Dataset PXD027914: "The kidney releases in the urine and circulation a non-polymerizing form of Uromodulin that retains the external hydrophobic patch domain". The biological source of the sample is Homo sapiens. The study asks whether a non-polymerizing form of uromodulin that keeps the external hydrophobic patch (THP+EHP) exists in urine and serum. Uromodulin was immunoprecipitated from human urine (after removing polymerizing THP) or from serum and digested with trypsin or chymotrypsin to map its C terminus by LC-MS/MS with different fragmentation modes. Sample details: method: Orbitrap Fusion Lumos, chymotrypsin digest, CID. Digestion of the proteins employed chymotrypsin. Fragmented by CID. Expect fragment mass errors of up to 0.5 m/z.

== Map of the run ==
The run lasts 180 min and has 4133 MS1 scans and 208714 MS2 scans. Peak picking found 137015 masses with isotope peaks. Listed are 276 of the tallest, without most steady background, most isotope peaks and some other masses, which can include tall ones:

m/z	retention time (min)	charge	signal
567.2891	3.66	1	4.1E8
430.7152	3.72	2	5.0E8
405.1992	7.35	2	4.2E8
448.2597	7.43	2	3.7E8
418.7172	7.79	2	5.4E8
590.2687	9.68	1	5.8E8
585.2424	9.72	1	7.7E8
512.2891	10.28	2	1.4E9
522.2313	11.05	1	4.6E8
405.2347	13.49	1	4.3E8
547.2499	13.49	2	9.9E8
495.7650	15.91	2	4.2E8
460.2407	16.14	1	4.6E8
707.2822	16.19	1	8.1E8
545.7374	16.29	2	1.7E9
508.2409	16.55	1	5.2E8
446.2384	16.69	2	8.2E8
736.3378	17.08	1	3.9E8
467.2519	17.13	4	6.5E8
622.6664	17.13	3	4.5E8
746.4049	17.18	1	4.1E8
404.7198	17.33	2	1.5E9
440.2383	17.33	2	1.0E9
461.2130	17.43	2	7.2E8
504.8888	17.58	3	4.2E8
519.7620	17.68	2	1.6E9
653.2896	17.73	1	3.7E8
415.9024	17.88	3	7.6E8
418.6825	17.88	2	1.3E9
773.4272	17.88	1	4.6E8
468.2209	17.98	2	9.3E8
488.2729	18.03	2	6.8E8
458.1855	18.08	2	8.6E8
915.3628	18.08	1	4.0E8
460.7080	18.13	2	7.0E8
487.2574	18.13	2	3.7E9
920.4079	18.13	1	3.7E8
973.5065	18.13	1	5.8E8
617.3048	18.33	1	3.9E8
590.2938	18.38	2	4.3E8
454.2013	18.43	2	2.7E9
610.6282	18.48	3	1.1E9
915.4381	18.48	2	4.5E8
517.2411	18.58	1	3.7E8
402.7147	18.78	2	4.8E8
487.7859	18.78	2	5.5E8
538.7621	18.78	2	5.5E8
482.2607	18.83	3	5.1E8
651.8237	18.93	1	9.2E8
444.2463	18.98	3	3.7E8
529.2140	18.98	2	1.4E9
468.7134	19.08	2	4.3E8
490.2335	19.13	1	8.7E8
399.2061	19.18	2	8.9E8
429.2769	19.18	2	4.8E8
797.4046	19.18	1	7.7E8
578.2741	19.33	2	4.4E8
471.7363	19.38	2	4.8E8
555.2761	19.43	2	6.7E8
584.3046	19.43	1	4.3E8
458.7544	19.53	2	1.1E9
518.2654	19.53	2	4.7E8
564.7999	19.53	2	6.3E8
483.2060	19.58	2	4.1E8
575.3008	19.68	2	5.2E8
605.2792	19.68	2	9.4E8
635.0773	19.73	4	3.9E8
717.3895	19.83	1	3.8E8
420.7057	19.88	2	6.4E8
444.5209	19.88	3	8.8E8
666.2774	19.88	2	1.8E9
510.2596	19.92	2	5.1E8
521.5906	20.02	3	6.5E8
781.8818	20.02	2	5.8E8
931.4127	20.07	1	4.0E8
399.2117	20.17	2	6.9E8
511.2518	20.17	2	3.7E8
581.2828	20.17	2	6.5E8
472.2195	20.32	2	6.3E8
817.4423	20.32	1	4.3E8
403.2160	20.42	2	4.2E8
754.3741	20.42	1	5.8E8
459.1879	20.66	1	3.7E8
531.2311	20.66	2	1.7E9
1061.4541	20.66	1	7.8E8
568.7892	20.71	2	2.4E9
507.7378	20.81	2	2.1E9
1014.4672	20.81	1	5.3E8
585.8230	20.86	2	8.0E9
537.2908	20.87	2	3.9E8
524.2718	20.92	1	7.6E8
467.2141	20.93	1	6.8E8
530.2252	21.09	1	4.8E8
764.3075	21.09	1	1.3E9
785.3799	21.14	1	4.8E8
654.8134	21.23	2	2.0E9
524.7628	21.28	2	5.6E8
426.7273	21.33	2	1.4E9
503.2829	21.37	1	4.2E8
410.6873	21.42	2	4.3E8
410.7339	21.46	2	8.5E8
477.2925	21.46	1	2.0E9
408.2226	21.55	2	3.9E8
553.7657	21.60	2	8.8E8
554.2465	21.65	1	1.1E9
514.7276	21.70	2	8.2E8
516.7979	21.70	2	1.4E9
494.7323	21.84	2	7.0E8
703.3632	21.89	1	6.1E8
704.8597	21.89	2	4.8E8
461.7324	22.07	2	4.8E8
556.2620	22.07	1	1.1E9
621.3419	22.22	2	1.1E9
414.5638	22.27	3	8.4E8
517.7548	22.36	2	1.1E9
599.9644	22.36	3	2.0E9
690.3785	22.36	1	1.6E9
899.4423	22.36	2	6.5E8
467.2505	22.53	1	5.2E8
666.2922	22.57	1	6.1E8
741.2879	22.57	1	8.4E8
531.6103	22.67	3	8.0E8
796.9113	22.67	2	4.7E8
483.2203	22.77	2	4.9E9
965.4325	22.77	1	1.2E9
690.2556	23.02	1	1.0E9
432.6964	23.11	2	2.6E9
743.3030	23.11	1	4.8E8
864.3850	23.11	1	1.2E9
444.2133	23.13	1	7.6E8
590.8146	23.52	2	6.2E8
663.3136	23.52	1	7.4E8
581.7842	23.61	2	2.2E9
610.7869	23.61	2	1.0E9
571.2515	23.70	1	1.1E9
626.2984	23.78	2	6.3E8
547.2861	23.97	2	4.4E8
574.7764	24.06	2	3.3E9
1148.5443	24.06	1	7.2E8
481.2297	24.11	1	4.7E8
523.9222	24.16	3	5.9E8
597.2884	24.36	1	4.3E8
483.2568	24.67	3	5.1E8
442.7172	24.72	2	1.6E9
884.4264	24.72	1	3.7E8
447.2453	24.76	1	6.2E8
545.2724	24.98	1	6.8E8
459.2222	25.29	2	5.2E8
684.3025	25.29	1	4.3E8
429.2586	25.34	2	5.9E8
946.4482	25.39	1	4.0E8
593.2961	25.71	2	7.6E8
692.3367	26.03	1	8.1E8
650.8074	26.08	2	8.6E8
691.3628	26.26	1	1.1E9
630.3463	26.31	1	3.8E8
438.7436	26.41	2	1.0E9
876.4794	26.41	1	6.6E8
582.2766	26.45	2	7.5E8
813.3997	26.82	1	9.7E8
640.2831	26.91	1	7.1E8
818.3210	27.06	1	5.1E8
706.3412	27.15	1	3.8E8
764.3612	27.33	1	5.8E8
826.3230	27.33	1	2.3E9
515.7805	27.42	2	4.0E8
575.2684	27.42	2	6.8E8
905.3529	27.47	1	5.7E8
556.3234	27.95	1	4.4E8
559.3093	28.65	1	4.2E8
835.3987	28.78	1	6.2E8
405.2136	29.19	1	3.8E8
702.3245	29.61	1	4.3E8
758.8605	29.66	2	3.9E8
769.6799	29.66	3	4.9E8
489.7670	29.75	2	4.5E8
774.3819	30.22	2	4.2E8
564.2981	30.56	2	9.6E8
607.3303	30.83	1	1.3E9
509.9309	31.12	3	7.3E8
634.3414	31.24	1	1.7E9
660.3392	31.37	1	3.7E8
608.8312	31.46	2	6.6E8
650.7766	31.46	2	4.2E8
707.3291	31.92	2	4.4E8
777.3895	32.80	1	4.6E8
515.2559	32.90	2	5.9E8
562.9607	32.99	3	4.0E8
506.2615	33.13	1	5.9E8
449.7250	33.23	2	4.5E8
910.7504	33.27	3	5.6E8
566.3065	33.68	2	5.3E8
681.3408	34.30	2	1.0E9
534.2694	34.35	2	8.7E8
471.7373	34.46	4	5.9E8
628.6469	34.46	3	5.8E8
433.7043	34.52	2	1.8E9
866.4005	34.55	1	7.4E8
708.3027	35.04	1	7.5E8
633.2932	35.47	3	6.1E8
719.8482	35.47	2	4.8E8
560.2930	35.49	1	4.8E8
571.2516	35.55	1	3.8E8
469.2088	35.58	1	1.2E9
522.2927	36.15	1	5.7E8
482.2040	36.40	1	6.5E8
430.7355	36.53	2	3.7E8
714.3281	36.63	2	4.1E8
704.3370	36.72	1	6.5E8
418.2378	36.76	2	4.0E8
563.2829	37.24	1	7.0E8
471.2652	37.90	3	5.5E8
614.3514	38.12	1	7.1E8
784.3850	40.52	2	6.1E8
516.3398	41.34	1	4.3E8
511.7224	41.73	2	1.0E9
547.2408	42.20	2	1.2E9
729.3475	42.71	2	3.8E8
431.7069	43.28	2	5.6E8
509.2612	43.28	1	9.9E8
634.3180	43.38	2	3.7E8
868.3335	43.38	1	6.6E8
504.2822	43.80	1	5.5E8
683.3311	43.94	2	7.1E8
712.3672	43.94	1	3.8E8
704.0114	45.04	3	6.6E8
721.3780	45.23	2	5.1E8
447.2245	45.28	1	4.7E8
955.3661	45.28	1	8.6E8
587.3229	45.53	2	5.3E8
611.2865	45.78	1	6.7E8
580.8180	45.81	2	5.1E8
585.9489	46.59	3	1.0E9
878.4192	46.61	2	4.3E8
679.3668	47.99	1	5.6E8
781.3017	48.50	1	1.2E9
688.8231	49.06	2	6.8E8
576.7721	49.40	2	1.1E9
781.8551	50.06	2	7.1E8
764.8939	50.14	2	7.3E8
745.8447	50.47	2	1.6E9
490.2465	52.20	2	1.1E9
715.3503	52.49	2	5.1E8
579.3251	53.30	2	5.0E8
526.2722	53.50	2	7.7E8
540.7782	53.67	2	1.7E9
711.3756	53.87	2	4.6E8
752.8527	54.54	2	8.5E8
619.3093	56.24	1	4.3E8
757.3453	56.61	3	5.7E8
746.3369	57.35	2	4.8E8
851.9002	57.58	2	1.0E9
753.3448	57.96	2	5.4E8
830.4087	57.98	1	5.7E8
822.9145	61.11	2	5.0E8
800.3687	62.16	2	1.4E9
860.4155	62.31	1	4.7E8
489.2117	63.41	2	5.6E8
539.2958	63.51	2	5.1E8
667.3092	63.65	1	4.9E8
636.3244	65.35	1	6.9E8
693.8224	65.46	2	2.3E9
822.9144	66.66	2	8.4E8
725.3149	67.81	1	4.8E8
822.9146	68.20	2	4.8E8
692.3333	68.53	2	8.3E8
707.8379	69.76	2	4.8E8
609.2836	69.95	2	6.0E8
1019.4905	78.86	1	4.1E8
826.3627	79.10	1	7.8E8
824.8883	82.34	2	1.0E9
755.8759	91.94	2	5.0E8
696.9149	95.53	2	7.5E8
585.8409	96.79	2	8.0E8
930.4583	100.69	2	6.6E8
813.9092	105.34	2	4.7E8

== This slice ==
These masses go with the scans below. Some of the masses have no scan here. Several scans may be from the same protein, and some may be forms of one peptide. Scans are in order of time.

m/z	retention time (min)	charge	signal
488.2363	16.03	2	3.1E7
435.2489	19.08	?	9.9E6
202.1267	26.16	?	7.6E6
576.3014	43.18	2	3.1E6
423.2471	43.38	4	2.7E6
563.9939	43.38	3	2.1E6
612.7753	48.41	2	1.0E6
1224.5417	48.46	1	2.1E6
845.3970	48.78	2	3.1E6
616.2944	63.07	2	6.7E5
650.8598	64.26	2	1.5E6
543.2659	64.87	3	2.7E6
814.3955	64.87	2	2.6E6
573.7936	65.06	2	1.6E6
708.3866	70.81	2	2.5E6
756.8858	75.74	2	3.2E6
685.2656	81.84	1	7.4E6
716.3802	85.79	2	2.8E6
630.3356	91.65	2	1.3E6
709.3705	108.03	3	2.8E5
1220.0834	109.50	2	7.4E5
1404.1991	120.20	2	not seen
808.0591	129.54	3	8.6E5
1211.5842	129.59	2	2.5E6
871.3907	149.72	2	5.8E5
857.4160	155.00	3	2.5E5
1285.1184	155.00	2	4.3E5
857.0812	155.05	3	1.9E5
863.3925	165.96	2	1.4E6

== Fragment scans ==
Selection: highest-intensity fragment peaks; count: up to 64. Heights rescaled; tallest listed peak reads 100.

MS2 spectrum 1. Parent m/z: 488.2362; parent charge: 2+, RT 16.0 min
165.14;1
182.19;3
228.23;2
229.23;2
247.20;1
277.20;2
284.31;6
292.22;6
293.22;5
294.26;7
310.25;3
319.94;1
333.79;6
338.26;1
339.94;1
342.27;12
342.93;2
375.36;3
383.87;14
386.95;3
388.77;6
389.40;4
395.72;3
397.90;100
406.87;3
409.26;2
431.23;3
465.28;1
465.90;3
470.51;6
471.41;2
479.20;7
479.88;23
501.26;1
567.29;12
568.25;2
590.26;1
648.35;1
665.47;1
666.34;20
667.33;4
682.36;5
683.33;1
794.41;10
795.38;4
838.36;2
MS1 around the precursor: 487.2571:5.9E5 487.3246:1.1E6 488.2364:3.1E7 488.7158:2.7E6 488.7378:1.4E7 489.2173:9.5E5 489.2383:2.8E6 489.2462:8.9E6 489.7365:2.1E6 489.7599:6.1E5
Annotated peaks:
  182.19 y1
  310.25 y2
  409.26 y3
  682.36 y6
  294.26 b2
  567.29 b5
  666.34 b6
  794.41 b7
  397.90 b7(2+)
  292.22 y2-18
  277.20 b2-17
  568.25 b5 iso1
  667.33 b6 iso1
  683.33 y6 iso1
  795.38 b7 iso1
Ranking:
1. HRTGDVQY, near certain, 99%
Source protein: FRAS1-related extracellular matrix protein 2 (FREM2, Q5SZK8)

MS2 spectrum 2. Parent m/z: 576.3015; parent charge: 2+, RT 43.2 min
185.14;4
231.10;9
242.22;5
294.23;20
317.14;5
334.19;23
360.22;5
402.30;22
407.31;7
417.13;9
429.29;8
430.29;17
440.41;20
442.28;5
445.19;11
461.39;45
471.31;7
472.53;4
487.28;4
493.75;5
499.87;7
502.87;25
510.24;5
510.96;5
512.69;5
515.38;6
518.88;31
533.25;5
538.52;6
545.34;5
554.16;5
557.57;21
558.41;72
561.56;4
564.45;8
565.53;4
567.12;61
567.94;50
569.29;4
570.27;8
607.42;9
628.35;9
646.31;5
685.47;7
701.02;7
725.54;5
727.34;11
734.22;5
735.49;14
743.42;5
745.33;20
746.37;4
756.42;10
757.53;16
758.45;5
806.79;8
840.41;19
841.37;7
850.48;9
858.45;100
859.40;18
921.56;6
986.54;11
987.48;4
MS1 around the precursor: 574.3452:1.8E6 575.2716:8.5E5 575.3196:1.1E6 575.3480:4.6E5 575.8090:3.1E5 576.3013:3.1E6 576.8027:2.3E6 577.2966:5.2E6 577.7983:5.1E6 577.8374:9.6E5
Annotated peaks:
  294.23 y2
  407.31 y3
  607.42 y5
  735.49 y6
  850.48 y7
  921.56 y8
  461.39 y8(2+)
  518.88 y9(2+)
  231.10 b2
  417.13 b4
  545.34 b5
  646.31 b6
  745.33 b7
  858.45 b8
  986.54 b9
  628.35 b6-18
  727.34 b7-18
  840.41 b8-18
  567.12 precursor-18(2+)
  746.37 b7 iso1
  859.40 b8 iso1
  987.48 b9 iso1
Ranking:
1. DDADKTVIKF, near certain, 99%
Source protein: FRAS1-related extracellular matrix protein 2 (FREM2, Q5SZK8)

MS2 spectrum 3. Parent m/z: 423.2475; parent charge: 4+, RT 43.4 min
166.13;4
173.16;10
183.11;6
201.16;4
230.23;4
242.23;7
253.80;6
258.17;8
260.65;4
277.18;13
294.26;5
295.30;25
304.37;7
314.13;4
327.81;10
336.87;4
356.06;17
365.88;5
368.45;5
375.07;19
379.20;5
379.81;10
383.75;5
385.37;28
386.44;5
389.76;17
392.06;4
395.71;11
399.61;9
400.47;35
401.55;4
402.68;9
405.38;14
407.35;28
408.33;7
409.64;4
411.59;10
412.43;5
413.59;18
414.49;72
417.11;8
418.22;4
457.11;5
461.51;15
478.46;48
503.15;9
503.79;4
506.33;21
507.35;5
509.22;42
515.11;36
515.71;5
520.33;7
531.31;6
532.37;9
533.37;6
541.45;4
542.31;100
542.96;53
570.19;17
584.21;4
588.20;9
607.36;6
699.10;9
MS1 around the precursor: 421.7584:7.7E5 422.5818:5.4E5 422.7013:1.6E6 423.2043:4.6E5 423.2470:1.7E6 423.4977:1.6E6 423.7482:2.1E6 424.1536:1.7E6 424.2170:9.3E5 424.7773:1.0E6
Compared with scan 2, the neutral mass is about 538.37 Da heavier. Shared peaks include scan 2's y2, y3, y5 and y8(2+).
Annotated peaks:
  166.13 y1
  294.26 y2
  407.35 y3
  506.33 y4
  607.36 y5
  461.51 y8(2+)
  327.81 b5(2+)
  385.37 b6(2+)
  478.46 b8(2+)
  542.31 b9(2+)
  395.71 b10(3+)
  699.10 b12(2+)
  509.22 b13(3+)
  277.18 y2-17
  242.23 a2
  408.33 y3 iso1
  507.35 y4 iso1
Ranking:
1. IRIRDDADKTVIKF, near certain, 99%
Source protein: FRAS1-related extracellular matrix protein 2 (FREM2, Q5SZK8)

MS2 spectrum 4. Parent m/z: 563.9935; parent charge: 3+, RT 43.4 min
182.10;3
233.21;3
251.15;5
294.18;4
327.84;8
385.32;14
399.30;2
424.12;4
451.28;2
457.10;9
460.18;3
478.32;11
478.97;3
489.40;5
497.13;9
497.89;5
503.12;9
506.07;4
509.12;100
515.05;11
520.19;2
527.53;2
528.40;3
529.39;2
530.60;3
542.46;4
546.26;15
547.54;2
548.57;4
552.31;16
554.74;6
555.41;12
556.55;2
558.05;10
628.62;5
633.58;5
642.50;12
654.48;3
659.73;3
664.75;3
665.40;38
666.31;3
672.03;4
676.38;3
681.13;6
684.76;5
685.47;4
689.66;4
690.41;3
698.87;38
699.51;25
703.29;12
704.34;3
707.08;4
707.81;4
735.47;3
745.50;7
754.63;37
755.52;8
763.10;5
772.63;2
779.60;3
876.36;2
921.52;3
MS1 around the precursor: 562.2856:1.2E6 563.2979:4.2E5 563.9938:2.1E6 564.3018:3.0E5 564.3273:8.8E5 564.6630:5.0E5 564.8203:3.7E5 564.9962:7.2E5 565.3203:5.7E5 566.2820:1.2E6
Same neutral mass as scan 3, at another charge and at about the same time. The peaks in common include scan 3's b6(2+), b8(2+), b9(2+), b12(2+), b13(3+) and y2.
Annotated peaks:
  294.18 y2
  735.47 y6
  921.52 y8
  385.32 b6(2+)
  478.32 b8(2+)
  542.46 b9(2+)
  642.50 b11(2+)
  698.87 b12(2+)
  763.10 b13(2+)
  509.12 b13(3+)
  558.05 precursor-18(3+)
Ranking:
1. IRIRDDADKTVIKF, near certain, 99%
Source protein: FRAS1-related extracellular matrix protein 2 (FREM2, Q5SZK8)

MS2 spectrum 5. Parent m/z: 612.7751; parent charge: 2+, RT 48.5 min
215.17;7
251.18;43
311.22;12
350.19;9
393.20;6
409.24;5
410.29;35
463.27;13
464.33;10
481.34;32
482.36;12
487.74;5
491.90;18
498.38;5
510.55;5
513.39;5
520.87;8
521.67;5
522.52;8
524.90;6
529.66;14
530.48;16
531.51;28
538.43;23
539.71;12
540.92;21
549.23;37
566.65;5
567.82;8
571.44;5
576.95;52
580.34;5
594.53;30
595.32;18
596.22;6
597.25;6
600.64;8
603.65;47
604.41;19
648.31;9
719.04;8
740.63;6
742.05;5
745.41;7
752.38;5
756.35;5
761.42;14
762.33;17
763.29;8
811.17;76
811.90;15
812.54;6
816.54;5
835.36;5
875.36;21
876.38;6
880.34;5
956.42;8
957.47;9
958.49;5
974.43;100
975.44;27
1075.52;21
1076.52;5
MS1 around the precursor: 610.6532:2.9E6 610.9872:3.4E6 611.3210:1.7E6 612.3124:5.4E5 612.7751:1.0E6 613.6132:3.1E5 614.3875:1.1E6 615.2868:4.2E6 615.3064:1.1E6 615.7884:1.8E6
Annotated peaks:
  251.18 y2
  350.19 y3
  463.27 y4
  648.31 y6
  762.33 b8
  875.36 b9
  974.43 b10
  1075.52 b11
  956.42 b10-18
  957.47 b10-17
  549.23 a6
  603.65 precursor-18(2+)
  876.38 b9 iso1
  958.49 b10-17 iso1
  975.44 b10 iso1
  1076.52 b11 iso1
Ranking:
1. TGSESDGQIVTM, near certain, 99%
Source protein: FRAS1-related extracellular matrix protein 2 (FREM2, Q5SZK8)

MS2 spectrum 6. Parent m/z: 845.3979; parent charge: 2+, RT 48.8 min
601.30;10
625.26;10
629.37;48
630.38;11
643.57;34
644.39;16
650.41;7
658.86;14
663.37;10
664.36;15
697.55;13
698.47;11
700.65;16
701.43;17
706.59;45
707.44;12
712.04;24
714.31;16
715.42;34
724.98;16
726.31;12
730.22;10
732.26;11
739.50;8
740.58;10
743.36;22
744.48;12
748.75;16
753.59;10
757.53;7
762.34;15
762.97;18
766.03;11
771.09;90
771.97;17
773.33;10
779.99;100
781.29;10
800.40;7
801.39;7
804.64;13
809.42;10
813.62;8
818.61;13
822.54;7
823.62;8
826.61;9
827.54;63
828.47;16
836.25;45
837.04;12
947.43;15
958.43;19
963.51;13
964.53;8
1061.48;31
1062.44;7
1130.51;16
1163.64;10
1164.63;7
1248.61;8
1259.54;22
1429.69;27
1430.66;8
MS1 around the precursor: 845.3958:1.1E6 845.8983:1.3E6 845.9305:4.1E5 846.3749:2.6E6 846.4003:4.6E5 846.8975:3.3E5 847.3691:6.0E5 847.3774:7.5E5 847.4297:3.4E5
Annotated peaks:
  732.26 y7
  947.43 y9
  1061.48 y10
  629.37 b6
  743.36 b7
  958.43 b9
  1130.51 b11
  1259.54 b12
  1429.69 b14
  779.99 b15(2+)
  714.31 y7-18
  726.31 b7-17
  601.30 a6
  715.42 a7 or b14(2+)
  836.25 precursor-18(2+)
  630.38 b6 iso1
  744.48 b7 iso1
  1062.44 y10 iso1
  1430.66 b14 iso1
Ranking:
1. C[Carbamidomethyl]AARAVNTNGDEGLEL, near certain, 99%
Source protein: FRAS1-related extracellular matrix protein 2 (FREM2, Q5SZK8)

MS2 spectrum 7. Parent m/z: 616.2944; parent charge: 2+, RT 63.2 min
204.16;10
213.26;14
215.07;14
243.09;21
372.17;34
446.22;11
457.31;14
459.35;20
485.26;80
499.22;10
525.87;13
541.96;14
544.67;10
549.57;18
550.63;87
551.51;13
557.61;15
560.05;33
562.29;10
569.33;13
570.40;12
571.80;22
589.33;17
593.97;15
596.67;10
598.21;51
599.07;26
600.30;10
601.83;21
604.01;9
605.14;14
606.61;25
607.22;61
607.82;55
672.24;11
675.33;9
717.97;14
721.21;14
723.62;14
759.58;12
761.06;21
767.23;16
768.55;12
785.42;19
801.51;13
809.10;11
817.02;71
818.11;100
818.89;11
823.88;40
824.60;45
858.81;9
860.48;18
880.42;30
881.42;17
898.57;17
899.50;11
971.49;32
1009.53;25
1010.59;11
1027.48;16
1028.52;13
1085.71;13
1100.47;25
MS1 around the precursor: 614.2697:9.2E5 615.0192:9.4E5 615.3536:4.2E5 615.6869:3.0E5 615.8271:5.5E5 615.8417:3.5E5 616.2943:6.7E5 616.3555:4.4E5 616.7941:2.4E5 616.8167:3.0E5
Against scan 6, the neutral mass is about 458.21 Da lighter. Moved by the same mass: scan 6's b11 to 672.24 (b7 here), b12 to 801.51 (b8 here), b14 to 971.49 (b10 here).
Annotated peaks:
  560.05 y5
  675.33 y6
  672.24 b7
  801.51 b8
  971.49 b10
  1100.47 b11
  243.09 y2-18
  607.22 precursor-18(2+)
Ranking:
1. AVNTNGDEGLEL, near certain, 99%
Source protein: FRAS1-related extracellular matrix protein 2 (FREM2, Q5SZK8)

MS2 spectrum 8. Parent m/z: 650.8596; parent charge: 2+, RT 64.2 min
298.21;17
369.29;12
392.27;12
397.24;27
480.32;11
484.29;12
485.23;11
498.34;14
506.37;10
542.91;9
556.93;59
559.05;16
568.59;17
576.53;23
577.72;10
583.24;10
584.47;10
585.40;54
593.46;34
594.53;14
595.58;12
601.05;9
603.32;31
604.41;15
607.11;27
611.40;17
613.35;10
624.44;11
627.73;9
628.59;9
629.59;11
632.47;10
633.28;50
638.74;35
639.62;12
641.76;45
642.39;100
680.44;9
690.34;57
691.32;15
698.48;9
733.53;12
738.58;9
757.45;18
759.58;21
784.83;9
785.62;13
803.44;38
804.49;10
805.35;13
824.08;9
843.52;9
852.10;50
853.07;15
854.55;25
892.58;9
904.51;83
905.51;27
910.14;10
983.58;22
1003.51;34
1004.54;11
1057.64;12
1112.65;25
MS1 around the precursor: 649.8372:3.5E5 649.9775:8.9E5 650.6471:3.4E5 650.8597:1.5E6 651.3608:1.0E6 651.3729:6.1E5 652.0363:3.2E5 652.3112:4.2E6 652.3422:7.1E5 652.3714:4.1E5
Annotated peaks:
  603.32 y5
  690.34 y6
  803.44 y7
  904.51 y8
  1003.51 y9
  559.05 y10(2+)
  298.21 b3
  397.24 b4
  498.34 b5
  611.40 b6
  698.48 b7
  854.55 b8
  983.58 b9
  1112.65 b10
  556.93 b10(2+)
  480.32 b5-18
  593.46 b6-18
  680.44 b7-18
  369.29 a4
  641.76 precursor-18(2+)
  594.53 b6-18 iso1
  604.41 y5 iso1
  691.32 y6 iso1
  804.49 y7 iso1
  905.51 y8 iso1
  1004.54 y9 iso1
Ranking:
1. SPIVTISREEGL, near certain, 99%
Source protein: FRAS1-related extracellular matrix protein 2 (FREM2, Q5SZK8)

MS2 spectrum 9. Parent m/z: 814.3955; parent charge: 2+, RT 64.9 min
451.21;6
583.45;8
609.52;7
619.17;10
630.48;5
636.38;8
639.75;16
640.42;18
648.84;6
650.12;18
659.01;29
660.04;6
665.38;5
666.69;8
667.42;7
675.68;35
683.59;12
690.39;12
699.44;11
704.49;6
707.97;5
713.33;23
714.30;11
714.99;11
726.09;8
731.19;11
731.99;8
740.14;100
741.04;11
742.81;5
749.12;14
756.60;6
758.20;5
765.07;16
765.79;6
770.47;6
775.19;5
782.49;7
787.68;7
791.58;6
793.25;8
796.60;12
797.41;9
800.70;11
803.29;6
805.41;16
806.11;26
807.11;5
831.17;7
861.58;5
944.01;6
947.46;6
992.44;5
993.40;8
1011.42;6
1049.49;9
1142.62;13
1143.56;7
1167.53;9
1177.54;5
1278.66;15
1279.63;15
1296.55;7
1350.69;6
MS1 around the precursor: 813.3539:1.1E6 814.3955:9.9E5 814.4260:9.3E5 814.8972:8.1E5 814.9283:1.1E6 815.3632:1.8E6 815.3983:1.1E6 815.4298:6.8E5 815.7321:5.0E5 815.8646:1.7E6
Annotated peaks:
  1049.49 y9
  1177.54 y10
  451.21 b4
  791.58 b7
  583.45 b10(2+)
  1278.66 b11
  675.68 b12(2+)
  740.14 b13(2+)
  690.39 y6-18
  805.41 precursor-18(2+)
  1279.63 b11 iso1
Ranking:
1. TVHLKPDENMIAEM, near certain, 99%
Source protein: FRAS1-related extracellular matrix protein 2 (FREM2, Q5SZK8)

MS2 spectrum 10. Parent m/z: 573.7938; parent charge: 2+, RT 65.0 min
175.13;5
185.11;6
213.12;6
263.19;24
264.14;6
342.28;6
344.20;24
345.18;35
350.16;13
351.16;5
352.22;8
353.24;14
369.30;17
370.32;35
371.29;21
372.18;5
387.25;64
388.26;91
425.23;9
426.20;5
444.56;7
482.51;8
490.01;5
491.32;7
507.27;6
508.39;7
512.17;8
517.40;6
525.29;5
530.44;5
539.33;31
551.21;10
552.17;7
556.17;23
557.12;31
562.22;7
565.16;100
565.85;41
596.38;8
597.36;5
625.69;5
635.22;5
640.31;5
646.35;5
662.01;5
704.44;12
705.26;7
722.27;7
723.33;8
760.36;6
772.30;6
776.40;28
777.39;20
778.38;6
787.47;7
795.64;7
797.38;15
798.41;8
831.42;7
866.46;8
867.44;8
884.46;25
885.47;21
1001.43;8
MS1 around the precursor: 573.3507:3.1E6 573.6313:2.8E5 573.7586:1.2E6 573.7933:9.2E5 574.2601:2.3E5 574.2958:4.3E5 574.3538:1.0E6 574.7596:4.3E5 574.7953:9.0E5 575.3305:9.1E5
Annotated peaks:
  263.19 y2
  350.16 y3
  551.21 y5
  776.40 y7
  213.12 b2
  596.38 b6
  797.38 b8
  884.46 b9
  353.24 b4-18
  866.46 b9-18
  867.44 b9-17
  185.11 a2
  565.16 precursor-18(2+)
  798.41 b8 iso1
Ranking:
1. VLGTPQSNSPF, near certain, 99%
Source protein: FRAS1-related extracellular matrix protein 2 (FREM2, Q5SZK8)

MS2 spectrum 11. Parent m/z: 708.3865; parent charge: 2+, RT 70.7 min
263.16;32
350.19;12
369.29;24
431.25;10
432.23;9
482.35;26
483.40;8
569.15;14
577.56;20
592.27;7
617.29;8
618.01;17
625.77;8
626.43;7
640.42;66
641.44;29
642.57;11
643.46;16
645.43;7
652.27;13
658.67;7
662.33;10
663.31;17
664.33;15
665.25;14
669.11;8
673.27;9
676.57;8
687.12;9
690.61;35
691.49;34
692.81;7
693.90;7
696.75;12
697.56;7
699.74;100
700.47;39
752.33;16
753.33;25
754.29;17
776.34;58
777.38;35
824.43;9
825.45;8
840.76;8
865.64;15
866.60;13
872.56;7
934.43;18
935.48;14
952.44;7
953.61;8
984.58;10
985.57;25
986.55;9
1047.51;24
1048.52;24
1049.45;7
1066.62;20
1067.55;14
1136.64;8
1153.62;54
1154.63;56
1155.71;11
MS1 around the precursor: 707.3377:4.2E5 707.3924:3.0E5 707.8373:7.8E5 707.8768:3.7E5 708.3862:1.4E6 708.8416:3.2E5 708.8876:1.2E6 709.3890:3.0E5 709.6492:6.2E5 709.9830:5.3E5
Compared with scan 10, this peptide measures about 269.19 Da heavier. Shared peaks include that scan's y2, y3 and y7. Moved by the same mass: that scan's b2 to 482.35 (b4 here), b6 to 865.64 (b8 here), b8 to 1066.62 (b10 here), b9 to 1153.62 (b11 here).
Annotated peaks:
  263.16 y2
  350.19 y3
  776.34 y7
  934.43 y9
  1047.51 y10
  369.29 b3
  482.35 b4
  640.42 b6
  865.64 b8
  952.44 b9
  1066.62 b10
  1153.62 b11
  625.77 b12(2+)
  662.33 y6-17
  1136.64 b11-17
  699.74 precursor-18(2+)
  483.40 b4 iso1
  641.44 b6 iso1
  777.38 y7 iso1
  1067.55 b10 iso1
Ranking:
1. RLVLGTPQSNSPF, near certain, 99%
Source protein: FRAS1-related extracellular matrix protein 2 (FREM2, Q5SZK8)

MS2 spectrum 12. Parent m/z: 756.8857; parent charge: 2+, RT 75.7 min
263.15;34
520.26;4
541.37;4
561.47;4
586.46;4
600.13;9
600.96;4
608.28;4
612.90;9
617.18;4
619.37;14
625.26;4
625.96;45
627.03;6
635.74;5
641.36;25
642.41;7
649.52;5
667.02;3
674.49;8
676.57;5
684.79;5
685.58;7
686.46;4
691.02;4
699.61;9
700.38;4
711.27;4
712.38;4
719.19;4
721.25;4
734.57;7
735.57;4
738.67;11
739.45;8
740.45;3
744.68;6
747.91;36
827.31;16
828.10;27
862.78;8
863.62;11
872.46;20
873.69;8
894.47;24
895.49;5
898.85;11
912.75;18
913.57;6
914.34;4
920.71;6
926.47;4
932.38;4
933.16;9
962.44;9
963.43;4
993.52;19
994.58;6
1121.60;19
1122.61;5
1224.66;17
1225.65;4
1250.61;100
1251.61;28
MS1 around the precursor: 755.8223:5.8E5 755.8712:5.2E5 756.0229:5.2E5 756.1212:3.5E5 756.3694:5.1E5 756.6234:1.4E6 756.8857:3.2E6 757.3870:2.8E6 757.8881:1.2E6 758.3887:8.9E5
Annotated peaks:
  263.15 y2
  520.26 y5
  619.37 y6
  872.46 y9
  1224.66 y12
  612.90 y12(2+)
  641.36 b5
  894.47 b8
  993.52 b9
  1121.60 b11
  1250.61 b12
  625.96 b12(2+)
  747.91 precursor-18(2+)
  642.41 b5 iso1
  895.49 b8 iso1
  994.58 b9 iso1
  1122.61 b11 iso1
  1225.65 y12 iso1
  1251.61 b12 iso1
Ranking:
1. C[Carbamidomethyl]QPRVPGVVGAEPF, near certain, 99%
Source protein: FRAS1-related extracellular matrix protein 2 (FREM2, Q5SZK8)

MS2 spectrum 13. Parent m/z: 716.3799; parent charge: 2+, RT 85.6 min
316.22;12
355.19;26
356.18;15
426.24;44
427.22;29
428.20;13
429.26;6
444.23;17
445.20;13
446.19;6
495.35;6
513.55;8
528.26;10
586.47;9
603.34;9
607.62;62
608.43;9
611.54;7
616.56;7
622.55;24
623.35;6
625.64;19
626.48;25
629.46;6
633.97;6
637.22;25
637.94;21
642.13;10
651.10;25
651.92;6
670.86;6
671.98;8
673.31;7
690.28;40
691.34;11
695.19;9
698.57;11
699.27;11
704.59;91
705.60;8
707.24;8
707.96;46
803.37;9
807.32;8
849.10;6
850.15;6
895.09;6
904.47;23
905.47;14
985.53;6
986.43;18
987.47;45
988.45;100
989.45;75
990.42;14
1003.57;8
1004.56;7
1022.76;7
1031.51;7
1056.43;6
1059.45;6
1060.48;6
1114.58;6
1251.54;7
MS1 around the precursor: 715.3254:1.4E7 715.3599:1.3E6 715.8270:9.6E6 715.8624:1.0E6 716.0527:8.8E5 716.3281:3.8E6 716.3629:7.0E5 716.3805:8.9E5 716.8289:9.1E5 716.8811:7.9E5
Against scan 8, the neutral mass is about 131.04 Da heavier. Recurring here: that scan's y5, y6, y7, y8 and y9. Shifted by that mass, divided by the ion's charge: scan 8's b4 to 528.26 (b5 here), b5 to 629.46 (b6 here), b9 to 1114.58 (b10 here), b10(2+) to 622.55 (b11(2+) here).
Annotated peaks:
  603.34 y5
  690.28 y6
  803.37 y7
  904.47 y8
  1003.57 y9
  607.62 y11(2+)
  316.22 b3
  528.26 b5
  629.46 b6
  1114.58 b10
  622.55 b11(2+)
  673.31 y6-17
  986.43 y9-17
  651.10 y12(2+) or b12(2+)
  707.24 precursor-18(2+)
  691.34 y6 iso1
  905.47 y8 iso1
  1004.56 y9 iso1
Ranking:
1. MSPIVTISREEGL, near certain, 99%
Source protein: FRAS1-related extracellular matrix protein 2 (FREM2, Q5SZK8)

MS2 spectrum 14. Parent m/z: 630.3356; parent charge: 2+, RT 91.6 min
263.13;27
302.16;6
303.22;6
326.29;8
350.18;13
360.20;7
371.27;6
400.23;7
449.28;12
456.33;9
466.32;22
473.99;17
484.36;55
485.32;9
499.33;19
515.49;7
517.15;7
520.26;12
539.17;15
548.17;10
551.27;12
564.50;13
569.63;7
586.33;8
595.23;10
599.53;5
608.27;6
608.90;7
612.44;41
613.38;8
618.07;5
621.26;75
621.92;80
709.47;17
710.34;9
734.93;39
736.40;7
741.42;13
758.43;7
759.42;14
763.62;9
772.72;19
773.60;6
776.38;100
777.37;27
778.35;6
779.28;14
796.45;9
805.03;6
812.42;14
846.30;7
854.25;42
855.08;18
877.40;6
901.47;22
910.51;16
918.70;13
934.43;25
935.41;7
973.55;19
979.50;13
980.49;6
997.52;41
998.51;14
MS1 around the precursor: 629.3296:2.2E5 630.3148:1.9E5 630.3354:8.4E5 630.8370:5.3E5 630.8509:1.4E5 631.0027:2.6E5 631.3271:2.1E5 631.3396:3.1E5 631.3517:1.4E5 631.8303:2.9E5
Relative to scan 10, this peptide measures about 113.08 Da heavier. Recurring here: that scan's y2, y3, y5 and y7. Shifted by that mass: that scan's b2 to 326.29 (b3 here), b6 to 709.47 (b7 here), b8 to 910.51 (b9 here), b9 to 997.52 (b10 here).
Annotated peaks:
  263.13 y2
  350.18 y3
  551.27 y5
  776.38 y7
  877.40 y8
  934.43 y9
  326.29 b3
  484.36 b5
  709.47 b7
  796.45 b8
  910.51 b9
  997.52 b10
  758.43 y7-18
  466.32 b5-18
  979.50 b10-18
  456.33 a5
  621.26 precursor-18(2+)
  485.32 b5 iso1
  710.34 b7 iso1
  777.37 y7 iso1
  935.41 y9 iso1
  998.51 b10 iso1
Ranking:
1. LVLGTPQSNSPF, near certain, 99%
Source protein: FRAS1-related extracellular matrix protein 2 (FREM2, Q5SZK8)

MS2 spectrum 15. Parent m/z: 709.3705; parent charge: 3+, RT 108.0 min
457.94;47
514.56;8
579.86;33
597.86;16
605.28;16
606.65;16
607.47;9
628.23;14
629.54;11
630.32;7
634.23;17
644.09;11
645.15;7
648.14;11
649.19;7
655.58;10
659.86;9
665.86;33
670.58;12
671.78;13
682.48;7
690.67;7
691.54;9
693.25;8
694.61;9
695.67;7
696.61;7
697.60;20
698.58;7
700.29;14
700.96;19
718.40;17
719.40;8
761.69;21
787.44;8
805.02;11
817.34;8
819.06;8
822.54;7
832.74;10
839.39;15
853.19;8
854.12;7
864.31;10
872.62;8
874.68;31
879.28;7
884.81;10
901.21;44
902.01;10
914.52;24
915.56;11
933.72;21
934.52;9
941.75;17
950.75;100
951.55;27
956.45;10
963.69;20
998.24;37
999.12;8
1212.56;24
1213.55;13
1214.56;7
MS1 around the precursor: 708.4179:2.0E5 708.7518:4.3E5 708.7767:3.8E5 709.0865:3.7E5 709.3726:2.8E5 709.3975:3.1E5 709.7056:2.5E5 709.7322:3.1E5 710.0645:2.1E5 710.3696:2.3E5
Annotated peaks:
  605.28 y5
  718.40 y6
  817.34 y7
  914.52 y8
  457.94 y8(2+)
  514.56 y9(2+)
  579.86 y10(2+)
  839.39 y15(2+)
  963.69 y17(2+)
  1212.56 b11
  606.65 b11(2+)
  655.58 b12(2+)
  761.69 b14(2+)
  805.02 b15(2+)
  933.72 b17(2+)
  998.24 b18(2+)
  700.29 y6-18
  597.86 b11-18(2+)
  665.86 y12(2+) or b18(3+)
  719.40 y6 iso1
  915.56 y8 iso1
  1213.55 b11 iso1
Ranking:
1. TVTM[Oxidation]PHIDGMLPVISTREL, very likely, 95%
2. TVTMPHIDGM[Oxidation]LPVISTREL, long shot, 5%
Source protein: FRAS1-related extracellular matrix protein 2 (FREM2, Q5SZK8)

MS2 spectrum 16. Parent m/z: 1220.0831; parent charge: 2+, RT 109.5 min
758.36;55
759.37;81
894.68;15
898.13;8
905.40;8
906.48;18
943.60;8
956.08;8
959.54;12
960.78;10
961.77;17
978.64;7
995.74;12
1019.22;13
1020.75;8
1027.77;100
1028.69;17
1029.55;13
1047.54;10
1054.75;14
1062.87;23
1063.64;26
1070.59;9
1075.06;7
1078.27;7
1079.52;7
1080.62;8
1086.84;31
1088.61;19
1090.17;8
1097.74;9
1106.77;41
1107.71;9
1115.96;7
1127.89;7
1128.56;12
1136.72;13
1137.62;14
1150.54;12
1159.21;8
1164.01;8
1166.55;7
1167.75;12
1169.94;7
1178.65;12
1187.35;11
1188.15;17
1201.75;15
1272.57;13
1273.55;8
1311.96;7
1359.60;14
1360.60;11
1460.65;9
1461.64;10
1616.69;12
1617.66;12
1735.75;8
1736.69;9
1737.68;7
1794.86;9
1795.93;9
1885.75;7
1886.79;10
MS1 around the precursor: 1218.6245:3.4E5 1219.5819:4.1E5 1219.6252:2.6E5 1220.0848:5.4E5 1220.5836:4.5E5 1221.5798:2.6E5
Annotated peaks:
  1272.57 y10
  1359.60 y11
  1460.65 y12
  1616.69 y14
  1885.75 y17
  943.60 y17(2+)
  1027.77 y19(2+)
  1106.77 y21(2+)
  978.64 b11
  1079.52 b12
  1166.55 b13
  1794.86 b18
  898.13 b18(2+)
  1086.84 b21(2+)
  1273.55 y10 iso1
  1360.60 y11 iso1
  1461.64 y12 iso1
  1617.66 y14 iso1
  1795.93 b18 iso1
  1886.79 y17 iso1
Ranking:
1. LISAPAGPDGVTSPM[Oxidation]REVDFDTF selected as M+1, very likely, 95%
Source protein: FRAS1-related extracellular matrix protein 2 (FREM2, Q5SZK8)

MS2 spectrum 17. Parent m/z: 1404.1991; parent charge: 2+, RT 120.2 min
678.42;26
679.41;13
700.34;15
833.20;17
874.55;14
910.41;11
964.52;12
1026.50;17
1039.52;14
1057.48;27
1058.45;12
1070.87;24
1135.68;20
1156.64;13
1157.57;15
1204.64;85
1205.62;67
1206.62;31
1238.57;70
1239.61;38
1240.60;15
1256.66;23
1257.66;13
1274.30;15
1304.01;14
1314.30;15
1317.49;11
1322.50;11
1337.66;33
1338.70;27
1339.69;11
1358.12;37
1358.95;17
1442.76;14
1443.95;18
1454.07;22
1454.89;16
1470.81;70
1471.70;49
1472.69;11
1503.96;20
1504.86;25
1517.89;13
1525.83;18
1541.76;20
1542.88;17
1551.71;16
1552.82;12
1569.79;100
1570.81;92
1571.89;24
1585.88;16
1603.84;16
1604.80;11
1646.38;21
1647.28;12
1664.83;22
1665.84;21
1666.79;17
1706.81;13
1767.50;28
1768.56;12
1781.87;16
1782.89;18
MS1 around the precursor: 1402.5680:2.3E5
Annotated peaks:
  1026.50 y8
  1238.57 y10
  1337.66 y11
  1551.71 y13
  1157.57 b12
  1256.66 b13
  1470.81 b15
  1569.79 b16
  1781.87 b18
  1442.76 a15
  1239.61 y10 iso1
  1257.66 b13 iso1
  1338.70 y11 iso1
  1471.70 b15 iso1
  1570.81 b16 iso1
  1782.89 b18 iso1
Ranking:
1. GGRIGSEFPGAQVTIVPDKDDEPIFY, very likely, 90%
Source protein: FRAS1-related extracellular matrix protein 2 (FREM2, Q5SZK8)

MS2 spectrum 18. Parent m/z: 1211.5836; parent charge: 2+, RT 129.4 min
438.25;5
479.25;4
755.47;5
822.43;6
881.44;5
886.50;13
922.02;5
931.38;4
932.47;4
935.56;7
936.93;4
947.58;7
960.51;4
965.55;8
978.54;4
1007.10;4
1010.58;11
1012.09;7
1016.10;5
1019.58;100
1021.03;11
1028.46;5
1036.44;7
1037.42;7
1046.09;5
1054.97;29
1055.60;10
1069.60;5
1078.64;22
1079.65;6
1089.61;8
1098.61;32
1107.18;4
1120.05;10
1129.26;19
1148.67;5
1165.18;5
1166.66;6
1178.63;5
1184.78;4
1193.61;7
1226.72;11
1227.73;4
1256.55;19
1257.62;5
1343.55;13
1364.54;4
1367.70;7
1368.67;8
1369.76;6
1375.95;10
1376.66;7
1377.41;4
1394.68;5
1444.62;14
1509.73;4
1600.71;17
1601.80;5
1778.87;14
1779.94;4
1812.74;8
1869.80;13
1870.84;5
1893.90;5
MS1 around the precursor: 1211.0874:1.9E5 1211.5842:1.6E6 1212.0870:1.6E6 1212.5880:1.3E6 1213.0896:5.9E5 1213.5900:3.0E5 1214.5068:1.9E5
Annotated peaks:
  1028.46 y8
  1256.55 y10
  1343.55 y11
  1444.62 y12
  1600.71 y14
  1812.74 y16
  1869.80 y17
  935.56 y17(2+)
  1019.58 y19(2+)
  1054.97 y20(2+)
  1098.61 y21(2+)
  822.43 b9
  978.54 b11
  1166.66 b13
  1394.68 b15
  1778.87 b18
  1893.90 b19
  1021.03 b20(2+)
  1078.64 b21(2+)
  1129.26 b22(2+)
  1010.58 y19-18(2+)
  960.51 b11-18
  1148.67 b13-18
  1376.66 b15-18
  1120.05 b22-18(2+)
  1257.62 y10 iso1
  1601.80 y14 iso1
  1779.94 b18 iso1
  1870.84 y17 iso1
Ranking:
1. LISAPAGPDGVTSPMREVDFDTF, near certain, 99%
Source protein: FRAS1-related extracellular matrix protein 2 (FREM2, Q5SZK8)

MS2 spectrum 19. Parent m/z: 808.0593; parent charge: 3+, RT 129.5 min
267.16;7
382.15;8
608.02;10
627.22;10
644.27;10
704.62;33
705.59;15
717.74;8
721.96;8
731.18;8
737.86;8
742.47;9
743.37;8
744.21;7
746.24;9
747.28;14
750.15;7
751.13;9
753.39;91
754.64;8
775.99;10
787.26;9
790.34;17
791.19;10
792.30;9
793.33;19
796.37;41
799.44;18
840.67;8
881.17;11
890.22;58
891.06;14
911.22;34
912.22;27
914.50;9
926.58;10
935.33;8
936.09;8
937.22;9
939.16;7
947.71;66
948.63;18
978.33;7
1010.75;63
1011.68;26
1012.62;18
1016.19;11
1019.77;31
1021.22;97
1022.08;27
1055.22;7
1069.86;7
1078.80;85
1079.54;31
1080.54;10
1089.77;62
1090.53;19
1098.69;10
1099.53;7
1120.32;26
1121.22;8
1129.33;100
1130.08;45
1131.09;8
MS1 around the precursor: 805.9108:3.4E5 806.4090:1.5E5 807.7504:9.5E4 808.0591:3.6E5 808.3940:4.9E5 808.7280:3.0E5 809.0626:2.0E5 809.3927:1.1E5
Same neutral mass as scan 18, at another charge and at about the same time. Recurring here: scan 18's b11, b20(2+), b21(2+), b22(2+), y17(2+), y19(2+), y20(2+) and y21(2+).
Annotated peaks:
  267.16 y2
  382.15 y3
  644.27 y5
  935.33 y17(2+)
  1019.77 y19(2+)
  1055.22 y20(2+)
  1098.69 y21(2+)
  978.33 b11
  1079.54 b12
  775.99 b16(2+)
  840.67 b17(2+)
  890.22 b18(2+)
  947.71 b19(2+)
  1021.22 b20(2+)
  1078.80 b21(2+)
  1129.33 b22(2+)
  926.58 y17-18(2+)
  881.17 b18-18(2+)
  1080.54 b12 iso1
Ranking:
1. LISAPAGPDGVTSPMREVDFDTF, near certain, 99%
Source protein: FRAS1-related extracellular matrix protein 2 (FREM2, Q5SZK8)

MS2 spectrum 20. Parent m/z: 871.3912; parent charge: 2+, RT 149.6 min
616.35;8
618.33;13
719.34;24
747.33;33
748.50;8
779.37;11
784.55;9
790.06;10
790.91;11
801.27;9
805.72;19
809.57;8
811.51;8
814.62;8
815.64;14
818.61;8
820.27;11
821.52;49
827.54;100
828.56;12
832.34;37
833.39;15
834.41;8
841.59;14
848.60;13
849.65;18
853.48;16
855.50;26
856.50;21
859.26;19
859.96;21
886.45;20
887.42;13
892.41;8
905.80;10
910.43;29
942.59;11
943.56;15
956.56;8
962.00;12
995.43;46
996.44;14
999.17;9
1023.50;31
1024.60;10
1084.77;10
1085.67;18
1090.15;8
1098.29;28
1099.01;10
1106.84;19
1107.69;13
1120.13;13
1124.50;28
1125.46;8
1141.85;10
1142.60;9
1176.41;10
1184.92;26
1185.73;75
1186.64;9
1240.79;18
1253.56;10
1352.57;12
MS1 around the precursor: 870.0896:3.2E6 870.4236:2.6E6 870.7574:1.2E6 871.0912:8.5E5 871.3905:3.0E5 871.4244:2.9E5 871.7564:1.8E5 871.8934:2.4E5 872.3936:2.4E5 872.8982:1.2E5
Annotated peaks:
  618.33 y5
  747.33 y6
  910.43 y7
  1023.50 y8
  719.34 b6
  832.34 b7
  995.43 b8
  1124.50 b9
  1253.56 b10
  892.41 y7-18
  1352.57 b11 or y11
  748.50 y6 iso1
  833.39 b7 iso1
  996.44 b8 iso1
  1024.60 y8 iso1
  1125.46 b9 iso1
Ranking:
1. ELM[Oxidation]DDVLYEEVEEL, very likely, 90%
Source protein: FRAS1-related extracellular matrix protein 2 (FREM2, Q5SZK8)

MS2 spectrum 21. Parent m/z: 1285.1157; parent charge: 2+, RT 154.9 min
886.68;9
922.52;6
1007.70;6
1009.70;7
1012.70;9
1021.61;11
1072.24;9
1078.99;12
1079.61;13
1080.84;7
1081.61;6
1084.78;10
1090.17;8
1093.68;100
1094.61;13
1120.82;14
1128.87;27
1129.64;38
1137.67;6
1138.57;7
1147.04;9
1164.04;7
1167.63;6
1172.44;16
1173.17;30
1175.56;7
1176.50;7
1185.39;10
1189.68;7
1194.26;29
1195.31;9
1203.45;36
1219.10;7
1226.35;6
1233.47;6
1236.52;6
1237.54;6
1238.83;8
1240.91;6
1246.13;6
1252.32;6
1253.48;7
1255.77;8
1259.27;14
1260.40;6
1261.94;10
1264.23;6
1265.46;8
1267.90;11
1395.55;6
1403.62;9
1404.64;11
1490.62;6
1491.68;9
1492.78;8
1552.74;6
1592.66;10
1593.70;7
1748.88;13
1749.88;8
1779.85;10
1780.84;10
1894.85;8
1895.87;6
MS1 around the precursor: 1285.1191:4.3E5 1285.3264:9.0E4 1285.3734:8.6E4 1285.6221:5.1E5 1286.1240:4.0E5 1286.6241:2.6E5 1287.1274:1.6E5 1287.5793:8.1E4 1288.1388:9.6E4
Against scan 18, this peptide measures about 147.06 Da heavier. Shifted by that mass: scan 18's y8 to 1175.56 (y9 here), y10 to 1403.62 (y11 here), y11 to 1490.62 (y12 here).
Annotated peaks:
  1175.56 y9
  1403.62 y11
  1490.62 y12
  1079.61 b12
  1138.57 a13
  1128.87 y21(2+) or b22(2+)
  1176.50 y9 iso1
Ranking:
1. LISAPAGPDGVTSPMREVDFDTFF, very likely, 90%
Source protein: FRAS1-related extracellular matrix protein 2 (FREM2, Q5SZK8)

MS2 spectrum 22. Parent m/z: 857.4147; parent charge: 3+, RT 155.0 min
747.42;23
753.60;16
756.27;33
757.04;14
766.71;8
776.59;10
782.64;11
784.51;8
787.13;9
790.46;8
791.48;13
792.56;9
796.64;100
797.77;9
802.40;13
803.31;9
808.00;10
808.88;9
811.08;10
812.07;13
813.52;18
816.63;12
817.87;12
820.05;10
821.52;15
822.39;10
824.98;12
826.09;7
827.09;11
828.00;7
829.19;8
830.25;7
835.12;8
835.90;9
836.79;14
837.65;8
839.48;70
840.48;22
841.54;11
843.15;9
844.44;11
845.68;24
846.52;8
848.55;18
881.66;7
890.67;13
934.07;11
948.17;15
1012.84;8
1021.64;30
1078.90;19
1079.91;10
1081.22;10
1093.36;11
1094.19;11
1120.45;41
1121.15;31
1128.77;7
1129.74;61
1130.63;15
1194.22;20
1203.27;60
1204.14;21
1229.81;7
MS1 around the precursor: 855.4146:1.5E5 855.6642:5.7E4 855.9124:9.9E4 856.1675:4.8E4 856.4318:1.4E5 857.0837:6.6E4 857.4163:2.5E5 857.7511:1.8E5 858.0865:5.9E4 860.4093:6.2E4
Annotated peaks:
  791.48 y6
  796.64 y13(2+)
  1128.77 y21(2+)
  792.56 y6 iso1
Ranking:
1. LISAPAGPDGVTSPMREVDFDTFF selected as M+1, toss-up, 45%
Source protein: FRAS1-related extracellular matrix protein 2 (FREM2, Q5SZK8), if the peptide is right

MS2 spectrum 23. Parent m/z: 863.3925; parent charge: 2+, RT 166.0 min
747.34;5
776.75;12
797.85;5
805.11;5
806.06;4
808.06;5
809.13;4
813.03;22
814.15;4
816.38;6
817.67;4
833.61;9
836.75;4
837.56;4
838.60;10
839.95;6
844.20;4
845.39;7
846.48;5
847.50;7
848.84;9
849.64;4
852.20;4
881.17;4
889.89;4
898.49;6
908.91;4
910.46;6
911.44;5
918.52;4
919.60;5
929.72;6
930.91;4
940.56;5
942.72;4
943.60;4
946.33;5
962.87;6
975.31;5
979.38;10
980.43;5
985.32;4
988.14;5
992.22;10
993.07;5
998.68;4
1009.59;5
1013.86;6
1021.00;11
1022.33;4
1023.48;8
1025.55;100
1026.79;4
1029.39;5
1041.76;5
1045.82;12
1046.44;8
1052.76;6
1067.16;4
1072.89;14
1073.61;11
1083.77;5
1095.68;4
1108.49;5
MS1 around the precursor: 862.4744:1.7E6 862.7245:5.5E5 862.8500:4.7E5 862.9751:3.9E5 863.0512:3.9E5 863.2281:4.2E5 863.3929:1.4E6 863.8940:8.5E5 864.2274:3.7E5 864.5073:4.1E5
Relative to scan 20, this peptide measures about 16.00 Da lighter. Recurring here: that scan's y6, y7 and y8. Shifted by that mass: scan 20's b7 to 816.38, b8 to 979.38, b9 to 1108.49.
Annotated peaks:
  747.34 y6
  910.46 y7
  1023.48 y8
  816.38 b7
  979.38 b8
  1108.49 b9
  980.43 b8 iso1
Ranking:
1. ELMDDVLYEEVEEL, very likely, 90%
Source protein: FRAS1-related extracellular matrix protein 2 (FREM2, Q5SZK8)

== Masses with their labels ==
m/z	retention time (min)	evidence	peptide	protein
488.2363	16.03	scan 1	HRTGDVQY	FREM2
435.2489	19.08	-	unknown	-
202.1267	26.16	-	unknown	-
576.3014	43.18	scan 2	DDADKTVIKF	FREM2
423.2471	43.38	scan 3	IRIRDDADKTVIKF	FREM2
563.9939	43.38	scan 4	IRIRDDADKTVIKF	FREM2
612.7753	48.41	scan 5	TGSESDGQIVTM	FREM2
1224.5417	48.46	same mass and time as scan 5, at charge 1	TGSESDGQIVTM	FREM2
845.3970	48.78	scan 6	C[Carbamidomethyl]AARAVNTNGDEGLEL	FREM2
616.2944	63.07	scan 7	AVNTNGDEGLEL	FREM2
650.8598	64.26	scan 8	SPIVTISREEGL	FREM2
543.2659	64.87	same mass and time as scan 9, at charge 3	TVHLKPDENMIAEM	FREM2
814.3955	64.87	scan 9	TVHLKPDENMIAEM	FREM2
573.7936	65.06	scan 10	VLGTPQSNSPF	FREM2
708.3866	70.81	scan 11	RLVLGTPQSNSPF	FREM2
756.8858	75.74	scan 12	C[Carbamidomethyl]QPRVPGVVGAEPF	FREM2
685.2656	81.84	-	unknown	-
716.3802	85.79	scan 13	MSPIVTISREEGL	FREM2
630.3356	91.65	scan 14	LVLGTPQSNSPF	FREM2
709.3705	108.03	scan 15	TVTM[Oxidation]PHIDGMLPVISTREL (site uncertain)	FREM2
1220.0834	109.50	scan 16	LISAPAGPDGVTSPM[Oxidation]REVDFDTF selected as M+1	FREM2
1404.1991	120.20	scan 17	GGRIGSEFPGAQVTIVPDKDDEPIFY	FREM2
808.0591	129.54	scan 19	LISAPAGPDGVTSPMREVDFDTF	FREM2
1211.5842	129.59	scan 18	LISAPAGPDGVTSPMREVDFDTF	FREM2
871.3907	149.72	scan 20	ELM[Oxidation]DDVLYEEVEEL	FREM2
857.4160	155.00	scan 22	LISAPAGPDGVTSPMREVDFDTFF selected as M+1 (only a guess)	FREM2, if the peptide is right
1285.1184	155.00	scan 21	LISAPAGPDGVTSPMREVDFDTFF	FREM2
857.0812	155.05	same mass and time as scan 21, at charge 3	LISAPAGPDGVTSPMREVDFDTFF	FREM2
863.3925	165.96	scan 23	ELMDDVLYEEVEEL	FREM2

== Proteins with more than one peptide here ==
- Scans 1, 2, 3, 4, 5, 6, 7, 8, 9, 10, 11, 12, 13, 14, 15, 16, 17, 18, 19, 20, 21 and 23: 18 peptides of FRAS1-related extracellular matrix protein 2 (FREM2, Q5SZK8). These scans cover residues 1986-2011, 2138-2149, 2151-2158, 2202-2228, 2240-2253, 2338-2351, 2436-2459, 2480-2522 and 2543-2561 of its 3169 residues. Scan 22 may belong here too.